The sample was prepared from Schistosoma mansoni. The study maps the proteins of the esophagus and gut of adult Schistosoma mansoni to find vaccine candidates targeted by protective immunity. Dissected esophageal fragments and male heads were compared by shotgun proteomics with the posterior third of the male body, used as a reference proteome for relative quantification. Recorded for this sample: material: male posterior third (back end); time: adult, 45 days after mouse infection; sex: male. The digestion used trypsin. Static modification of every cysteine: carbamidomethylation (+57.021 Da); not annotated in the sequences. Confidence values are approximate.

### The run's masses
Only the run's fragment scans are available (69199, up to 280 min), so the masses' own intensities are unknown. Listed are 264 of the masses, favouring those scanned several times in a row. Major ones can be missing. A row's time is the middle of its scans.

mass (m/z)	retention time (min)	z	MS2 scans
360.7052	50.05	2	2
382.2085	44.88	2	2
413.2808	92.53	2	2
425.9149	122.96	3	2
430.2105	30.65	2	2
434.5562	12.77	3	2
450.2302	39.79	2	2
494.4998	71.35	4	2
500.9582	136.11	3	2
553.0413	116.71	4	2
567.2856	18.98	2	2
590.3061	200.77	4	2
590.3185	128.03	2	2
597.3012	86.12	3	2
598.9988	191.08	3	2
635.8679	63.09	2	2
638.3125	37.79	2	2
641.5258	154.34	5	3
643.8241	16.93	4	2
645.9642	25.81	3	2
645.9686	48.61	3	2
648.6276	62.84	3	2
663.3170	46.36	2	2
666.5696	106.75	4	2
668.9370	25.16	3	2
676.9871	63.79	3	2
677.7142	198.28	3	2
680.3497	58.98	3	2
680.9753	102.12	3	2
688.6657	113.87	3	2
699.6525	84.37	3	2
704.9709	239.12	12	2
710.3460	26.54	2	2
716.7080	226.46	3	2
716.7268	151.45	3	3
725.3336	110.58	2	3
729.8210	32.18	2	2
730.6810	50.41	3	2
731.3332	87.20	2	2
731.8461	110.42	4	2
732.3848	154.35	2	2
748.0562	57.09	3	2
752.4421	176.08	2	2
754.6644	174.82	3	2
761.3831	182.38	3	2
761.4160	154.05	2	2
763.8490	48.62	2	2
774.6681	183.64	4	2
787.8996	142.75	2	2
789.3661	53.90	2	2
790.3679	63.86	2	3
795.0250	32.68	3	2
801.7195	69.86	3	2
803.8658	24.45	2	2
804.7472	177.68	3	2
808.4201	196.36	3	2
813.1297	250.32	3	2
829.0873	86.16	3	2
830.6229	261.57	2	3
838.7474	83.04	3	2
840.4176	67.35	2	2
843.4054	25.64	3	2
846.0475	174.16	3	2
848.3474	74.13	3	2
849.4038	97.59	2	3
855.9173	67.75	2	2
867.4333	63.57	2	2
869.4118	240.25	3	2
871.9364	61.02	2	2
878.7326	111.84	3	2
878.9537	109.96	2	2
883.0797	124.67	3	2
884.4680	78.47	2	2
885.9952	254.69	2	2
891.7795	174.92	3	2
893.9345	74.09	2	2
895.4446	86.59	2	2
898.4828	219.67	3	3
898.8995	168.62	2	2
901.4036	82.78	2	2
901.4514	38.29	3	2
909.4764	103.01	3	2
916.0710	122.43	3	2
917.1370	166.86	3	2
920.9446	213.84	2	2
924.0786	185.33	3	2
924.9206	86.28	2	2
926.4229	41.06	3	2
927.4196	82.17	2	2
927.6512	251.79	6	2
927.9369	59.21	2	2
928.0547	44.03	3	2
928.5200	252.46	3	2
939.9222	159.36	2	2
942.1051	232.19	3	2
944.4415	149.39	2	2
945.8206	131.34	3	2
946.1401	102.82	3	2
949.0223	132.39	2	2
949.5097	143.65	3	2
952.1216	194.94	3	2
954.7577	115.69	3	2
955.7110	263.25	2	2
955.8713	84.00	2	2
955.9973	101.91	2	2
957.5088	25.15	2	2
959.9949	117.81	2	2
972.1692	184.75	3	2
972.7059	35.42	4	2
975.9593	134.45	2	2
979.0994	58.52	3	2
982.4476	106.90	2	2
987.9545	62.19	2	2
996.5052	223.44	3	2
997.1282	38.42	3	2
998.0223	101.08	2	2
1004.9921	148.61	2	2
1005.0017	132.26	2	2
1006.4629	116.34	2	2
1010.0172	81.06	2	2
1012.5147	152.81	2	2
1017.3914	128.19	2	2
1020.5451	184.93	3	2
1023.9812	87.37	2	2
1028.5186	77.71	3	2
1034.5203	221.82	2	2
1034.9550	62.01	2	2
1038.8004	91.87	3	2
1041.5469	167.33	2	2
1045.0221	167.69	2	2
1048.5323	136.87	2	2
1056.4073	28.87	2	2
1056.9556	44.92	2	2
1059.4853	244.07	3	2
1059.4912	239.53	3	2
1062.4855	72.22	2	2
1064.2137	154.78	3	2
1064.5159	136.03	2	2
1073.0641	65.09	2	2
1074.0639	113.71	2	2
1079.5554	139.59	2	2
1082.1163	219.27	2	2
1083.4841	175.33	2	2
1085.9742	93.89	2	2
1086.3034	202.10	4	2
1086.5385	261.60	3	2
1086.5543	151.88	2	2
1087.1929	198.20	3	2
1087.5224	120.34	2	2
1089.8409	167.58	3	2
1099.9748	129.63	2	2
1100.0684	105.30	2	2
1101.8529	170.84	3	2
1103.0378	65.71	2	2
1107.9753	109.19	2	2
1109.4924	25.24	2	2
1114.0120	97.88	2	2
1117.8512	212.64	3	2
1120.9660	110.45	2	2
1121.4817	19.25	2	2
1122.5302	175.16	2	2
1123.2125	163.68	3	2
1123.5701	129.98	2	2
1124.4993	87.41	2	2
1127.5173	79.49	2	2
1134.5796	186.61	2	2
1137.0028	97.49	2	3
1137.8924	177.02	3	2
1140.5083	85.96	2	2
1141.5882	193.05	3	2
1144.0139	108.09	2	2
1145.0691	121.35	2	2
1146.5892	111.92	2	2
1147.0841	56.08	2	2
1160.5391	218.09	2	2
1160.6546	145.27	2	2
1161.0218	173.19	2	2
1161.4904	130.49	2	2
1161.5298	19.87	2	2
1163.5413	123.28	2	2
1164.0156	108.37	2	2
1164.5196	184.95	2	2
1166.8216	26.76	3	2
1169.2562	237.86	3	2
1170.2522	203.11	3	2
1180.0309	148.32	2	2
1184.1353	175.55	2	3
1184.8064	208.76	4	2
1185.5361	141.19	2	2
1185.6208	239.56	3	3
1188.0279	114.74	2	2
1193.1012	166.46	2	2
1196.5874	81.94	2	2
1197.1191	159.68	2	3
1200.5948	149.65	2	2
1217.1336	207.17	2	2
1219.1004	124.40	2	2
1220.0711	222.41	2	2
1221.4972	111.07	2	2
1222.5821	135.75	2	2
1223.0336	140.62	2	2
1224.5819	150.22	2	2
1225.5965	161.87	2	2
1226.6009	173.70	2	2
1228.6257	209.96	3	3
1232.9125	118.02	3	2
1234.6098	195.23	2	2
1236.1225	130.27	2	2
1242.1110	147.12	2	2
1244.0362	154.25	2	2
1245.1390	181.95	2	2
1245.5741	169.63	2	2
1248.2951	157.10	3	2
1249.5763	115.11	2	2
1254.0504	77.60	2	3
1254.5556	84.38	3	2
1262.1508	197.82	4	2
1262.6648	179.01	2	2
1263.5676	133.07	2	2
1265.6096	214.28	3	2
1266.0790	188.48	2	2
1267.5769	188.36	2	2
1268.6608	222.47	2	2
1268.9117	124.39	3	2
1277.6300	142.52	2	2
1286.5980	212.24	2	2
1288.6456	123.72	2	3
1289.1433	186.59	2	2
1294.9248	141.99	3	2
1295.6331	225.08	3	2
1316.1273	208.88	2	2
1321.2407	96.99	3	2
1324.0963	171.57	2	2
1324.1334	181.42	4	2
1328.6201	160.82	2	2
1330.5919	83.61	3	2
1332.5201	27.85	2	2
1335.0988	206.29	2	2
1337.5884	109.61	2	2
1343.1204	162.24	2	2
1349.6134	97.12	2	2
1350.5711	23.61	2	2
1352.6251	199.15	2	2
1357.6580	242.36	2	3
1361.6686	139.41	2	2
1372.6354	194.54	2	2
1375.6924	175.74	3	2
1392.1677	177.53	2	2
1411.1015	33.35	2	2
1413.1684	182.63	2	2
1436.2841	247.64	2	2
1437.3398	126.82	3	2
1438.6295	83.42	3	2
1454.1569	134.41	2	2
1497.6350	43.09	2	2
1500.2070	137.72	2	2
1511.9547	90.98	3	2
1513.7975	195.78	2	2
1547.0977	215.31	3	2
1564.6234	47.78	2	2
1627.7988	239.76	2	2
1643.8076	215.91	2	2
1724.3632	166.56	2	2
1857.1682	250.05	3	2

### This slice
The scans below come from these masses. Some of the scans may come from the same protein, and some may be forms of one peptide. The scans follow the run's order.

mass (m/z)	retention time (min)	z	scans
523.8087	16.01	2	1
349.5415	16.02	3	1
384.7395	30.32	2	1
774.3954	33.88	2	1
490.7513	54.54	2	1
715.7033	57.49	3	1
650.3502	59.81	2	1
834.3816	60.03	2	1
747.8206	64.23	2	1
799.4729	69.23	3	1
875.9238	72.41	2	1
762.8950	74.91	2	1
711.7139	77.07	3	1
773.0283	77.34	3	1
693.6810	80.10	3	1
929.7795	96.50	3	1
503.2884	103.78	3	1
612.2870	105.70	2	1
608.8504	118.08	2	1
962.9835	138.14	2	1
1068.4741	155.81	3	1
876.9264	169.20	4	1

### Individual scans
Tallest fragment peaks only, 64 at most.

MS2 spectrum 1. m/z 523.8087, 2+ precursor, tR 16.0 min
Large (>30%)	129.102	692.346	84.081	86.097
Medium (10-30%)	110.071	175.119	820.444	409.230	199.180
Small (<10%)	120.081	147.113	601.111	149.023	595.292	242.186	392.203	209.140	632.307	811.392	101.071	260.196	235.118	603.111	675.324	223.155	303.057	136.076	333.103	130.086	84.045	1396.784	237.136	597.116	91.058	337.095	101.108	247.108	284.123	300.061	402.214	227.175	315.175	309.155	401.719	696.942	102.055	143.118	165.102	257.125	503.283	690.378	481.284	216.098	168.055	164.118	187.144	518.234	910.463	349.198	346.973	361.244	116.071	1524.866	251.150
Suggested sequence: LLKPGEPHR
ID confidence: 0.99
Other candidates: none
Annotated peaks:
  175.119 y1
  409.230 y3
  595.292 y5
  692.346 y6
  820.444 y7
  227.175 b2
  392.203 y3-NH3
  675.324 y6-NH3
  401.719 y7-H2O^2+
  402.214 y7-NH3^2+
  199.180 a2
  235.118 PH internal
  242.186 LK internal
  284.123 PGE internal
  518.234 PGEPH internal
  84.045 E-H2O immonium
  84.081 K-NH3 immonium
  86.097 L/I immonium
  101.108 K immonium
  102.055 E immonium
  110.071 H immonium

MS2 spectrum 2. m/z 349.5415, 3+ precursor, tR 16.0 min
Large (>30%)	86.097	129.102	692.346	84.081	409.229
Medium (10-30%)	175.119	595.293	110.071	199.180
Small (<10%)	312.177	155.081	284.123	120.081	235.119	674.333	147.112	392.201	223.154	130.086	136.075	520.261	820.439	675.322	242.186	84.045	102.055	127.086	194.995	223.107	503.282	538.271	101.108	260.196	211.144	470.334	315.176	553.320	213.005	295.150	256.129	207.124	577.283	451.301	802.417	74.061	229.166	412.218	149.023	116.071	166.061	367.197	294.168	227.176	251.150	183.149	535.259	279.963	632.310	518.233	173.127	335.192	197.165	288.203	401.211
The same neutral mass as scan 1, in a different charge state and at about the same time. Recurring here: that scan's b2, y1, y3, y5, y6 and y7.
Suggested sequence: LLKPGEPHR
ID confidence: 0.99
Other candidates: none
Annotated peaks:
  175.119 y1
  312.177 y2
  409.229 y3
  538.271 y4
  595.293 y5
  692.346 y6
  820.439 y7
  227.176 b2
  294.168 y2-H2O
  295.150 y2-NH3
  392.201 y3-NH3
  520.261 y4-H2O
  577.283 y5-H2O
  674.333 y6-H2O
  675.322 y6-NH3
  199.180 a2
  127.086 PG-CO internal
  155.081 PG internal
  207.124 PH-CO internal
  235.119 PH internal
  242.186 LK internal
  284.123 PGE internal
  412.218 KPGE internal
  518.233 PGEPH internal
  84.045 E-H2O immonium
  84.081 K-NH3 immonium
  86.097 L/I immonium
  101.108 K immonium
  102.055 E immonium
  110.071 H immonium

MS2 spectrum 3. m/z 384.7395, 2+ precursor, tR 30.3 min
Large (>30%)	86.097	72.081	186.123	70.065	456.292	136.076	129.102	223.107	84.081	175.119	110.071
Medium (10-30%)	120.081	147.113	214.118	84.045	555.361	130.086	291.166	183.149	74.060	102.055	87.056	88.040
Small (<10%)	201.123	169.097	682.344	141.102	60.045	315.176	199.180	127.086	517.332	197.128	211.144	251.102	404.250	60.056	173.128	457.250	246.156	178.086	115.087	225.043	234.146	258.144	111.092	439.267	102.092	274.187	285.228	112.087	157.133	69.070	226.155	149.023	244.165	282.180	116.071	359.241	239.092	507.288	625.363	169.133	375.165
Suggested sequence: NVVPIAR
ID confidence: 0.98
Other candidates: none
Annotated peaks:
  175.119 y1
  246.156 y2
  359.241 y3
  456.292 y4
  555.361 y5
  214.118 b2
  439.267 y4-NH3
  87.056 a1
  186.123 a2
  169.133 VP-CO internal
  183.149 PI-CO internal
  197.128 VP internal
  211.144 PI internal
  282.180 PIA internal
  70.065 P immonium
  72.081 V immonium
  86.097 L/I immonium
  112.087 R-NH3 immonium

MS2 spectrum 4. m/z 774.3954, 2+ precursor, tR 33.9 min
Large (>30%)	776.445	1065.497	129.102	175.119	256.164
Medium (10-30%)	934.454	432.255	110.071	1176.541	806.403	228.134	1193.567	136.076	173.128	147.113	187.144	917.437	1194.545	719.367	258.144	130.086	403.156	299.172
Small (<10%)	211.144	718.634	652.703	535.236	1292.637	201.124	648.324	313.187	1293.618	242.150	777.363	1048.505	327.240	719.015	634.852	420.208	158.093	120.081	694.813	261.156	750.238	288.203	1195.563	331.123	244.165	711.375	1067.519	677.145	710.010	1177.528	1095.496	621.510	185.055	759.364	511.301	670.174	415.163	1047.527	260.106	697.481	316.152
Suggested sequence: VGVVQMQSTADKER
ID confidence: 0.99
Other candidates: none
Annotated peaks:
  175.119 y1
  432.255 y3
  719.367 y6
  806.403 y7
  934.454 y8
  1065.497 y9
  1193.567 y10
  1292.637 y11
  256.164 b3
  158.093 y1-NH3
  917.437 y8-NH3
  1176.541 y10-NH3
  129.102 a2

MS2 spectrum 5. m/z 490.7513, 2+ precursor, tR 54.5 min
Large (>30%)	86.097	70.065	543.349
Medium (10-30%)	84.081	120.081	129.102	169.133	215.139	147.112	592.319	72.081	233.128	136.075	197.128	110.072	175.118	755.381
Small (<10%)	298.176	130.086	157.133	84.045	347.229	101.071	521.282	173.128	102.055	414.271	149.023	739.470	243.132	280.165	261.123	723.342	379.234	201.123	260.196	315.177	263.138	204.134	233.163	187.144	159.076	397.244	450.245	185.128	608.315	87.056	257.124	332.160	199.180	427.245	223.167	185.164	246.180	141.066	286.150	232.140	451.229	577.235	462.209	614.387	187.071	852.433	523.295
Suggested sequence: GAPYAAFAGR
ID confidence: 0.99
Other candidates: none
Annotated peaks:
  175.118 y1
  232.140 y2
  450.245 y4
  521.282 y5
  592.319 y6
  755.381 y7
  852.433 y8
  286.150 y3-NH3
  101.071 a2
  332.160 APY internal
  70.065 P immonium
  120.081 F immonium
  136.075 Y immonium

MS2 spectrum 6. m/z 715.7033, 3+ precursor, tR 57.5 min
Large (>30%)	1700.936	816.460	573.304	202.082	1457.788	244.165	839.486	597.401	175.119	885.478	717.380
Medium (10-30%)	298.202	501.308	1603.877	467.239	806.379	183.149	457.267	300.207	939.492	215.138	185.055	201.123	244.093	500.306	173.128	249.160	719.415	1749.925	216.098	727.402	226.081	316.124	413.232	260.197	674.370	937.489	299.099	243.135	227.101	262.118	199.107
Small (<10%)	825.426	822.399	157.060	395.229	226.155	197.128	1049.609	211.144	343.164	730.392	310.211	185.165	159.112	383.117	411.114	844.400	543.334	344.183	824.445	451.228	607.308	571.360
Suggested sequence: SNNEPPLSTFNKPPYSKPK
ID confidence: 0.90
Other candidates: none
Annotated peaks:
  244.165 y2
  719.415 y6
  816.460 y7
  1603.877 y14
  1700.936 y15
  202.082 b2
  316.124 b3
  226.155 y2-H2O
  185.055 b2-NH3
  299.099 b3-NH3
  395.229 PPLS internal
  573.304 PPYSK internal

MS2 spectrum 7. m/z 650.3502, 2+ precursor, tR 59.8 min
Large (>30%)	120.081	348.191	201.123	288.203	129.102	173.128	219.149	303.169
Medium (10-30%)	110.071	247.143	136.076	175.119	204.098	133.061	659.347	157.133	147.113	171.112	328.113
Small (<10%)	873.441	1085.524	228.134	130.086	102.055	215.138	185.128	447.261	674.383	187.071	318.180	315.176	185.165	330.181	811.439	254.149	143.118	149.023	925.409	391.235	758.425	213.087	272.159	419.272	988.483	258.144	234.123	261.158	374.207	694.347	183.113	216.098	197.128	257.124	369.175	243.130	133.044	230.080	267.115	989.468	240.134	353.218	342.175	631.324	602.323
Suggested sequence: LNNFHTIGDIR
ID confidence: 0.90
Other candidates: none
Annotated peaks:
  175.119 y1
  288.203 y2
  674.383 y6
  811.439 y7
  228.134 b2
  342.175 b3
  254.149 TIG-H2O internal
  272.159 TIG internal
  110.071 H immonium
  120.081 F immonium

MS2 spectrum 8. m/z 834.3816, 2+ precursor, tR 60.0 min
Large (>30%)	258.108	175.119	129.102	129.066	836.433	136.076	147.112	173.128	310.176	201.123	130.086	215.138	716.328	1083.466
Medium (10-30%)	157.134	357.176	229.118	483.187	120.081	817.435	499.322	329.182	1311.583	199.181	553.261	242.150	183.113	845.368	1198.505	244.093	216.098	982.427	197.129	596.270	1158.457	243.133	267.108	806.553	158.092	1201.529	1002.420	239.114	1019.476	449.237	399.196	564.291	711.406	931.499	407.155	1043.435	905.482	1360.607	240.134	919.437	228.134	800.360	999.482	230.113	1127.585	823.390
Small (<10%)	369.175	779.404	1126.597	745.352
Suggested sequence: GAEVLDTHEYNEYK
ID confidence: 0.99
Other candidates: none
Annotated peaks:
  147.112 y1
  310.176 y2
  553.261 y4
  716.328 y5
  845.368 y6
  982.427 y7
  1083.466 y8
  1198.505 y9
  1311.583 y10
  129.066 b2
  258.108 b3
  357.176 b4
  823.390 b8
  129.102 y1-H2O
  130.086 y1-NH3
  230.113 a3
  329.182 a4
  407.155 EYN internal
  136.076 Y immonium

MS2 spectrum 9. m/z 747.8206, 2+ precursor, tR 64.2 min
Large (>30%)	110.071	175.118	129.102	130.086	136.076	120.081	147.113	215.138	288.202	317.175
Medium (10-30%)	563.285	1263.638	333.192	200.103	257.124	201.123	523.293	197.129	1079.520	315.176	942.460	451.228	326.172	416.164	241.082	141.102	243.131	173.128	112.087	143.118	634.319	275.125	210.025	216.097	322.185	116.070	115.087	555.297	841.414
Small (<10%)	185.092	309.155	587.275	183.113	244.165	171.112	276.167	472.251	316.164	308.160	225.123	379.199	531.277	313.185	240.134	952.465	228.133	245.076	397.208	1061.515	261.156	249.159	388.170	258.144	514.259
Suggested sequence: no confident match

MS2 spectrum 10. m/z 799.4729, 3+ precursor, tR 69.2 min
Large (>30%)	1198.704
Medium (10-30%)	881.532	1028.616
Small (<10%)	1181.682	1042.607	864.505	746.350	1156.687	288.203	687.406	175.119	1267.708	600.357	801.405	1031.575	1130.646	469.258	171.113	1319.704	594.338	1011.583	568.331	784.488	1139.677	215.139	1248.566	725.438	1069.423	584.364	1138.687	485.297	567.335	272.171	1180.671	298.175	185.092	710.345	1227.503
Suggested sequence: no confident match

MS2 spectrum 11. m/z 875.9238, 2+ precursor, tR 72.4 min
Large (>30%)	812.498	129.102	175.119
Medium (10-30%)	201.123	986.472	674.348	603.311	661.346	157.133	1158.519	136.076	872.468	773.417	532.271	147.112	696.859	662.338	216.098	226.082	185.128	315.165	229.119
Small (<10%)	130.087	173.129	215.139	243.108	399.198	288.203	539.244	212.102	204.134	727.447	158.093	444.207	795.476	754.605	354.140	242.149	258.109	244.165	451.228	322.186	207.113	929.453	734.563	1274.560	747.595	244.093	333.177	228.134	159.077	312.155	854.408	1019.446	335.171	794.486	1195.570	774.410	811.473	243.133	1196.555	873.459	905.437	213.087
Suggested sequence: AIENQCYVVAAAQEGK
ID confidence: 0.99
Other candidates: none
Annotated peaks:
  147.112 y1
  204.134 y2
  333.177 y3
  532.271 y5
  603.311 y6
  674.348 y7
  773.417 y8
  872.468 y9
  1195.570 y11
  185.128 b2
  129.102 y1-H2O
  130.087 y1-NH3
  315.165 y3-H2O
  444.207 y4-NH3
  539.244 b5-NH3
  157.133 a2
  242.149 VAA internal
  136.076 Y immonium

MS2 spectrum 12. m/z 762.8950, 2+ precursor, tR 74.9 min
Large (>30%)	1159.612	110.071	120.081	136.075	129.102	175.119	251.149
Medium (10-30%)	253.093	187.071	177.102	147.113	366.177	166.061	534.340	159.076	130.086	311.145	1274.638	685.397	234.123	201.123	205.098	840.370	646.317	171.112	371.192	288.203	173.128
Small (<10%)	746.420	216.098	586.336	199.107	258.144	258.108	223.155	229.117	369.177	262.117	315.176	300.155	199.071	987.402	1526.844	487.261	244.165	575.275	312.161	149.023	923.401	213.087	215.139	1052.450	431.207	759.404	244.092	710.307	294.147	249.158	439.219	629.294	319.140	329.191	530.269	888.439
Suggested sequence: IHDPSQTPDVFIR
ID confidence: 0.99
Other candidates: none
Annotated peaks:
  175.119 y1
  288.203 y2
  534.340 y4
  746.420 y6
  1159.612 y10
  1274.638 y11
  251.149 b2
  366.177 b3
  223.155 a2
  110.071 H immonium
  120.081 F immonium

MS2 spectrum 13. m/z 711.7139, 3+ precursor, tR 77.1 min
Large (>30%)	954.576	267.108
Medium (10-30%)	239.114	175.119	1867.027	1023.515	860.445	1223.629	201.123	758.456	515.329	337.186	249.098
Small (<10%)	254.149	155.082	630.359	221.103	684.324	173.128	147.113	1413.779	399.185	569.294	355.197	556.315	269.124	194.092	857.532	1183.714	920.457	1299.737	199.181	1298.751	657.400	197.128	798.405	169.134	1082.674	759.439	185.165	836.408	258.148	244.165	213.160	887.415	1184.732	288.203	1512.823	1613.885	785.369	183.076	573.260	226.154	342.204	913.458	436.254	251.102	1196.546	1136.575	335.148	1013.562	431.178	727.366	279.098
Suggested sequence: HEPGVTVDDTKPVTQIQIR
ID confidence: 0.99
Other candidates: none
Annotated peaks:
  175.119 y1
  288.203 y2
  657.400 y5
  758.456 y6
  857.532 y7
  954.576 y8
  1082.674 y9
  1183.714 y10
  1298.751 y11
  1413.779 y12
  1512.823 y13
  1613.885 y14
  1867.027 y17
  267.108 b2
  249.098 b2-H2O
  239.114 a2
  155.082 PG internal
  169.134 PV-CO internal
  173.128 VT-CO internal
  197.128 PV internal
  201.123 VT internal
  226.154 KP internal
  254.149 PGV internal
  355.197 PGVT internal
  431.178 TVDD internal
  569.294 PGVTVD internal

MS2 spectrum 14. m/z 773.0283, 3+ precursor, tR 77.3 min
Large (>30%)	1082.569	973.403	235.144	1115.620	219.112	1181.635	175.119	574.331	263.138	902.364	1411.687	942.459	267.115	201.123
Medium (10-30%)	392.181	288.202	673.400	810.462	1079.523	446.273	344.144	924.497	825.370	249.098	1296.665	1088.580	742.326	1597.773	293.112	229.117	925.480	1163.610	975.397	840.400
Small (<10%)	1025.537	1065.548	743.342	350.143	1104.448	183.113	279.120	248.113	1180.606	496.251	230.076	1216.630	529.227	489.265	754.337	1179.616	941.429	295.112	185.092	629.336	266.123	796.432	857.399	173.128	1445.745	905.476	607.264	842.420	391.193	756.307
Suggested sequence: VYEVNDGEDDVGTNHVQSALR
ID confidence: 0.99
Other candidates: none
Annotated peaks:
  175.119 y1
  288.202 y2
  446.273 y4
  574.331 y5
  673.400 y6
  810.462 y7
  924.497 y8
  1025.537 y9
  1082.569 y10
  1181.635 y11
  1296.665 y12
  1411.687 y13
  1597.773 y15
  263.138 b2
  392.181 b3
  1065.548 y10-NH3
  1163.610 y11-H2O
  235.144 a2
  201.123 EV-CO internal
  229.117 EV internal
  230.076 ND internal
  293.112 YE internal

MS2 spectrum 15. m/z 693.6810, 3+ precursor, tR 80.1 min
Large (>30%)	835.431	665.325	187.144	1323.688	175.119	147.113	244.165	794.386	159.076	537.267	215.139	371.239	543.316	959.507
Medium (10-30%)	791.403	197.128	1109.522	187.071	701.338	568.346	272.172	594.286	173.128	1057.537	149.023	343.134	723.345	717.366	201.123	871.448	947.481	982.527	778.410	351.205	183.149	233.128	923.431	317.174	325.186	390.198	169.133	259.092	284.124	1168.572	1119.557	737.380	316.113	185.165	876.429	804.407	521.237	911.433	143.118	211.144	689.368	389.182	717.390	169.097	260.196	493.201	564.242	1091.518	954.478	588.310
Suggested sequence: TLEEIM(ox)NLDKEDESLRK
ID confidence: 0.90
Other candidates: none
Annotated peaks:
  147.113 y1
  876.429 y7
  1119.557 y9
  215.139 b2
  665.325 y11-NH3^2+
  197.128 b2-H2O
  187.144 a2

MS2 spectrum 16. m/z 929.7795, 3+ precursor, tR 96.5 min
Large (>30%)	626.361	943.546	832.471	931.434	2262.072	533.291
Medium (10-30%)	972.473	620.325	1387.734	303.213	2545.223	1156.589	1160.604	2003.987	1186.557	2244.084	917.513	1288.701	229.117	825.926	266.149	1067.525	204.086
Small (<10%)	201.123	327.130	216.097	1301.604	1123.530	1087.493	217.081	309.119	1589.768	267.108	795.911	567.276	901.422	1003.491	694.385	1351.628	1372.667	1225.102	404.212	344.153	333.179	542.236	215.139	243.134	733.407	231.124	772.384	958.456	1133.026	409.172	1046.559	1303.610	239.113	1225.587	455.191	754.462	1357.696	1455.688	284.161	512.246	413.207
Suggested sequence: (ac)-AEPSVEEGDLESDVKNEYKPPEKR
ID confidence: 0.90
Other candidates: none
Annotated peaks:
  303.213 y2
  626.361 y5
  754.462 y6
  917.513 y7
  1046.559 y8
  1160.604 y9
  1288.701 y10
  694.385 y11^2+
  2003.987 y17
  2262.072 y19
  2545.223 y22
  2244.084 y19-H2O
  409.172 b4-H2O
  266.149 PSV-H2O internal
  284.161 PSV internal

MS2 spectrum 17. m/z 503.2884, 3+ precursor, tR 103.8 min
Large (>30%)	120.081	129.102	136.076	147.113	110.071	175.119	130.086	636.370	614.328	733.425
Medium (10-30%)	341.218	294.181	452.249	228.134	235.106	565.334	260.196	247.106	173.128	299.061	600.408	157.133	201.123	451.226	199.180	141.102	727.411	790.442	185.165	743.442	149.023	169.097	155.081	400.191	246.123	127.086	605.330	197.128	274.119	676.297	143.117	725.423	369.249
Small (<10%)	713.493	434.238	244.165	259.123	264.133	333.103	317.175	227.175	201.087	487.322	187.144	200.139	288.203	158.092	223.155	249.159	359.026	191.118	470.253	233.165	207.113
Suggested sequence: YKEALLGPALGTFK
ID confidence: 0.99
Other candidates: none
Annotated peaks:
  147.113 y1
  294.181 y2
  452.249 y4
  565.334 y5
  636.370 y6
  733.425 y7
  790.442 y8
  605.330 b5
  129.102 y1-H2O
  130.086 y1-NH3
  434.238 y4-H2O
  120.081 F immonium
  136.076 Y immonium

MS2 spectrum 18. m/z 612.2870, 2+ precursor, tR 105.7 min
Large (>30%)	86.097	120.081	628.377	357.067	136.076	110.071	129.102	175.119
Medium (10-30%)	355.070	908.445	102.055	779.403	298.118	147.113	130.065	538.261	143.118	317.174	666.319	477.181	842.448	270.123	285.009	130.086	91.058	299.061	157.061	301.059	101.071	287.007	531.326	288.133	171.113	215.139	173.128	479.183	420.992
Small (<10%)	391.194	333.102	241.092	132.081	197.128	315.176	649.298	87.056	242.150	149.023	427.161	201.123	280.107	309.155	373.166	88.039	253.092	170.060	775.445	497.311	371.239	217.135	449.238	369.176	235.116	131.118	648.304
Suggested sequence: EWELQFSER
ID confidence: 0.99
Other candidates: none
Annotated peaks:
  175.119 y1
  391.194 y3
  538.261 y4
  666.319 y5
  779.403 y6
  908.445 y7
  648.304 y5-H2O
  649.298 y5-NH3
  298.118 b2-H2O
  427.161 b3-H2O
  102.055 a1
  288.133 a2
  86.097 L/I immonium
  101.071 Q immonium
  120.081 F immonium

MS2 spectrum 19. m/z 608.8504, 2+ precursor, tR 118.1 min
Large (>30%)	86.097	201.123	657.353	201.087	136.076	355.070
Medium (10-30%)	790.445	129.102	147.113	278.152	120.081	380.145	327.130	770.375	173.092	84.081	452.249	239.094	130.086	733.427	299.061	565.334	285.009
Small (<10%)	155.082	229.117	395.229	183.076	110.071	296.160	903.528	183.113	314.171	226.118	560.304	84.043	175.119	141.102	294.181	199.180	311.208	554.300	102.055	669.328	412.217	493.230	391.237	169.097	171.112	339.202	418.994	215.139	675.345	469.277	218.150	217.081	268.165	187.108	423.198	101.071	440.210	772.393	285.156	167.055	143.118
Compared with scan 17, this peptide measures about 291.16 Da lighter. Shared peaks include scan 17's y1, y2, y4, y5, y7 and y8. Moved by the same mass: that scan's b5 to 314.171 (b3 here).
Suggested sequence: EALLGPALGTFK
ID confidence: 0.99
Other candidates: none
Annotated peaks:
  147.113 y1
  294.181 y2
  395.229 y3
  452.249 y4
  565.334 y5
  733.427 y7
  790.445 y8
  903.528 y9
  201.087 b2
  314.171 b3
  129.102 y1-H2O
  130.086 y1-NH3
  183.076 b2-H2O
  296.160 b3-H2O
  102.055 a1
  173.092 a2
  226.118 GPA internal
  268.165 LGP internal
  339.202 LGPA internal
  84.081 K-NH3 immonium
  86.097 L/I immonium
  120.081 F immonium

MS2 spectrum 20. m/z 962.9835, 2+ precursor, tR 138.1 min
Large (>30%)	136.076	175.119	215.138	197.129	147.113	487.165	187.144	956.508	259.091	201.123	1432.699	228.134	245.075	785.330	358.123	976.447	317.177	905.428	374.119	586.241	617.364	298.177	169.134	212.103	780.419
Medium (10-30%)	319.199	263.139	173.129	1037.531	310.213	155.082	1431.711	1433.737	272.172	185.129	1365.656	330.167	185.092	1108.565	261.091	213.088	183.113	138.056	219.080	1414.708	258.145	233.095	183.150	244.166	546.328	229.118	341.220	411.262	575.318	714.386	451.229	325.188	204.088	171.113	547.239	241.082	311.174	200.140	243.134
Suggested sequence: LTITMEQAEQYANLTAK
ID confidence: 0.99
Other candidates: none
Annotated peaks:
  147.113 y1
  319.199 y3
  546.328 y5
  617.364 y6
  780.419 y7
  1037.531 y9
  1108.565 y10
  1365.656 y12
  215.138 b2
  200.140 y2-H2O
  201.123 y2-NH3
  197.129 b2-H2O
  310.213 b3-H2O
  411.262 b4-H2O
  187.144 a2
  136.076 Y immonium

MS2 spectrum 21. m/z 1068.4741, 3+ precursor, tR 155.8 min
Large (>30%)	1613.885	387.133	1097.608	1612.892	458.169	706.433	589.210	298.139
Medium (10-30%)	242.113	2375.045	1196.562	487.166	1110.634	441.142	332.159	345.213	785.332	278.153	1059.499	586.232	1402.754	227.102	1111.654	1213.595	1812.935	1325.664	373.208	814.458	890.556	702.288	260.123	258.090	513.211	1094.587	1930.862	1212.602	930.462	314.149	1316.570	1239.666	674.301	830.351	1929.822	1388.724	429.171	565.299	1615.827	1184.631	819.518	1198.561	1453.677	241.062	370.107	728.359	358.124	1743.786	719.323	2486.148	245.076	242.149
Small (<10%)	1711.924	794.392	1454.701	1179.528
Suggested sequence: no confident match

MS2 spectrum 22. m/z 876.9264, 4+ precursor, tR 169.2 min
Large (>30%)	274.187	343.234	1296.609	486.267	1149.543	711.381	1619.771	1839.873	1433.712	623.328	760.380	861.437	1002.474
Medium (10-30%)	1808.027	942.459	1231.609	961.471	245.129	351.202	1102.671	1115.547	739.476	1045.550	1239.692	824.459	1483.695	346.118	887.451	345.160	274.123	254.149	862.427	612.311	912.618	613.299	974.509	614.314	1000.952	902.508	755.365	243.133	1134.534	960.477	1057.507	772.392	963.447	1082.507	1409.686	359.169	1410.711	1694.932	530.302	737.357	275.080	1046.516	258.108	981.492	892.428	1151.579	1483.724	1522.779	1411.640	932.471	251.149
Suggested sequence: none found

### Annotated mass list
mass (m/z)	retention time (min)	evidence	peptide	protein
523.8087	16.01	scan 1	LLKPGEPHR	Putative membrane associated progesterone receptor (G4V9R2)
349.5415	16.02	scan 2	LLKPGEPHR	Putative membrane associated progesterone receptor (G4V9R2)
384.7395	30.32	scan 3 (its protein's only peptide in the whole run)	NVVPIAR	18 kDa Sin3-associated polypeptide (A0A5K4F6Y3) (rests on one peptide)
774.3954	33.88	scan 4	VGVVQMQSTADKER	bis(5'-adenosyl)-triphosphatase (A0A3Q0KKA9)
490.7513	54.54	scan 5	GAPYAAFAGR	Putative membrane associated progesterone receptor (G4V9R2)
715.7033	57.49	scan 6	SNNEPPLSTFNKPPYSKPK	NSFL1 cofactor p47 (G4VAK6)
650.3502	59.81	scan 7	LNNFHTIGDIR	NSFL1 cofactor p47 (G4VAK6)
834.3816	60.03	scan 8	GAEVLDTHEYNEYK	NSFL1 cofactor p47 (G4VAK6)
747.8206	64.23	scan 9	not assigned	-
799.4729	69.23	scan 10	not assigned	-
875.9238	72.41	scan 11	AIENQCYVVAAAQEGK	bis(5'-adenosyl)-triphosphatase (A0A3Q0KKA9)
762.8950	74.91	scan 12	IHDPSQTPDVFIR	NSFL1 cofactor p47 (G4VAK6)
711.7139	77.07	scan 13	HEPGVTVDDTKPVTQIQIR	NSFL1 cofactor p47 (G4VAK6)
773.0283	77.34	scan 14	VYEVNDGEDDVGTNHVQSALR	Putative membrane associated progesterone receptor (G4V9R2)
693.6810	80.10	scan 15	TLEEIM(ox)NLDKEDESLRK	Rho GDP-dissociation inhibitor-related (G4VK76)
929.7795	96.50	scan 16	(ac)-AEPSVEEGDLESDVKNEYKPPEKR	Rho GDP-dissociation inhibitor-related (G4VK76)
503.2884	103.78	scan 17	YKEALLGPALGTFK	Rho GDP-dissociation inhibitor-related (G4VK76)
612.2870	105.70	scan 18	EWELQFSER	Putative membrane associated progesterone receptor (G4V9R2)
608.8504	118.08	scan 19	EALLGPALGTFK	Rho GDP-dissociation inhibitor-related (G4VK76)
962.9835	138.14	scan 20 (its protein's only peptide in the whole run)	LTITMEQAEQYANLTAK	Putative vmac (G4VQT3) (rests on one peptide)
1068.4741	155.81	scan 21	not assigned	-
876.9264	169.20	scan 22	not assigned	-

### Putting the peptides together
- Scans 1, 2, 5, 14 and 18: 4 peptides of Putative membrane associated progesterone receptor (G4V9R2). These scans cover residues 100-109, 142-150 and 157-186 of its 190 residues.
- Scans 4 and 11: 2 peptides of bis(5'-adenosyl)-triphosphatase (A0A3Q0KKA9). These scans cover residues 31-44 and 241-256 of its 489 residues.
- Scans 6, 7, 8, 12 and 13: 5 peptides of NSFL1 cofactor p47 (G4VAK6). These scans cover residues 63-81, 128-140, 150-163, 307-325 and 336-346 of its 394 residues.
- Scans 15, 16, 17 and 19: 4 peptides of Rho GDP-dissociation inhibitor-related (G4VK76). These scans cover residues 2-56 of its 200 residues.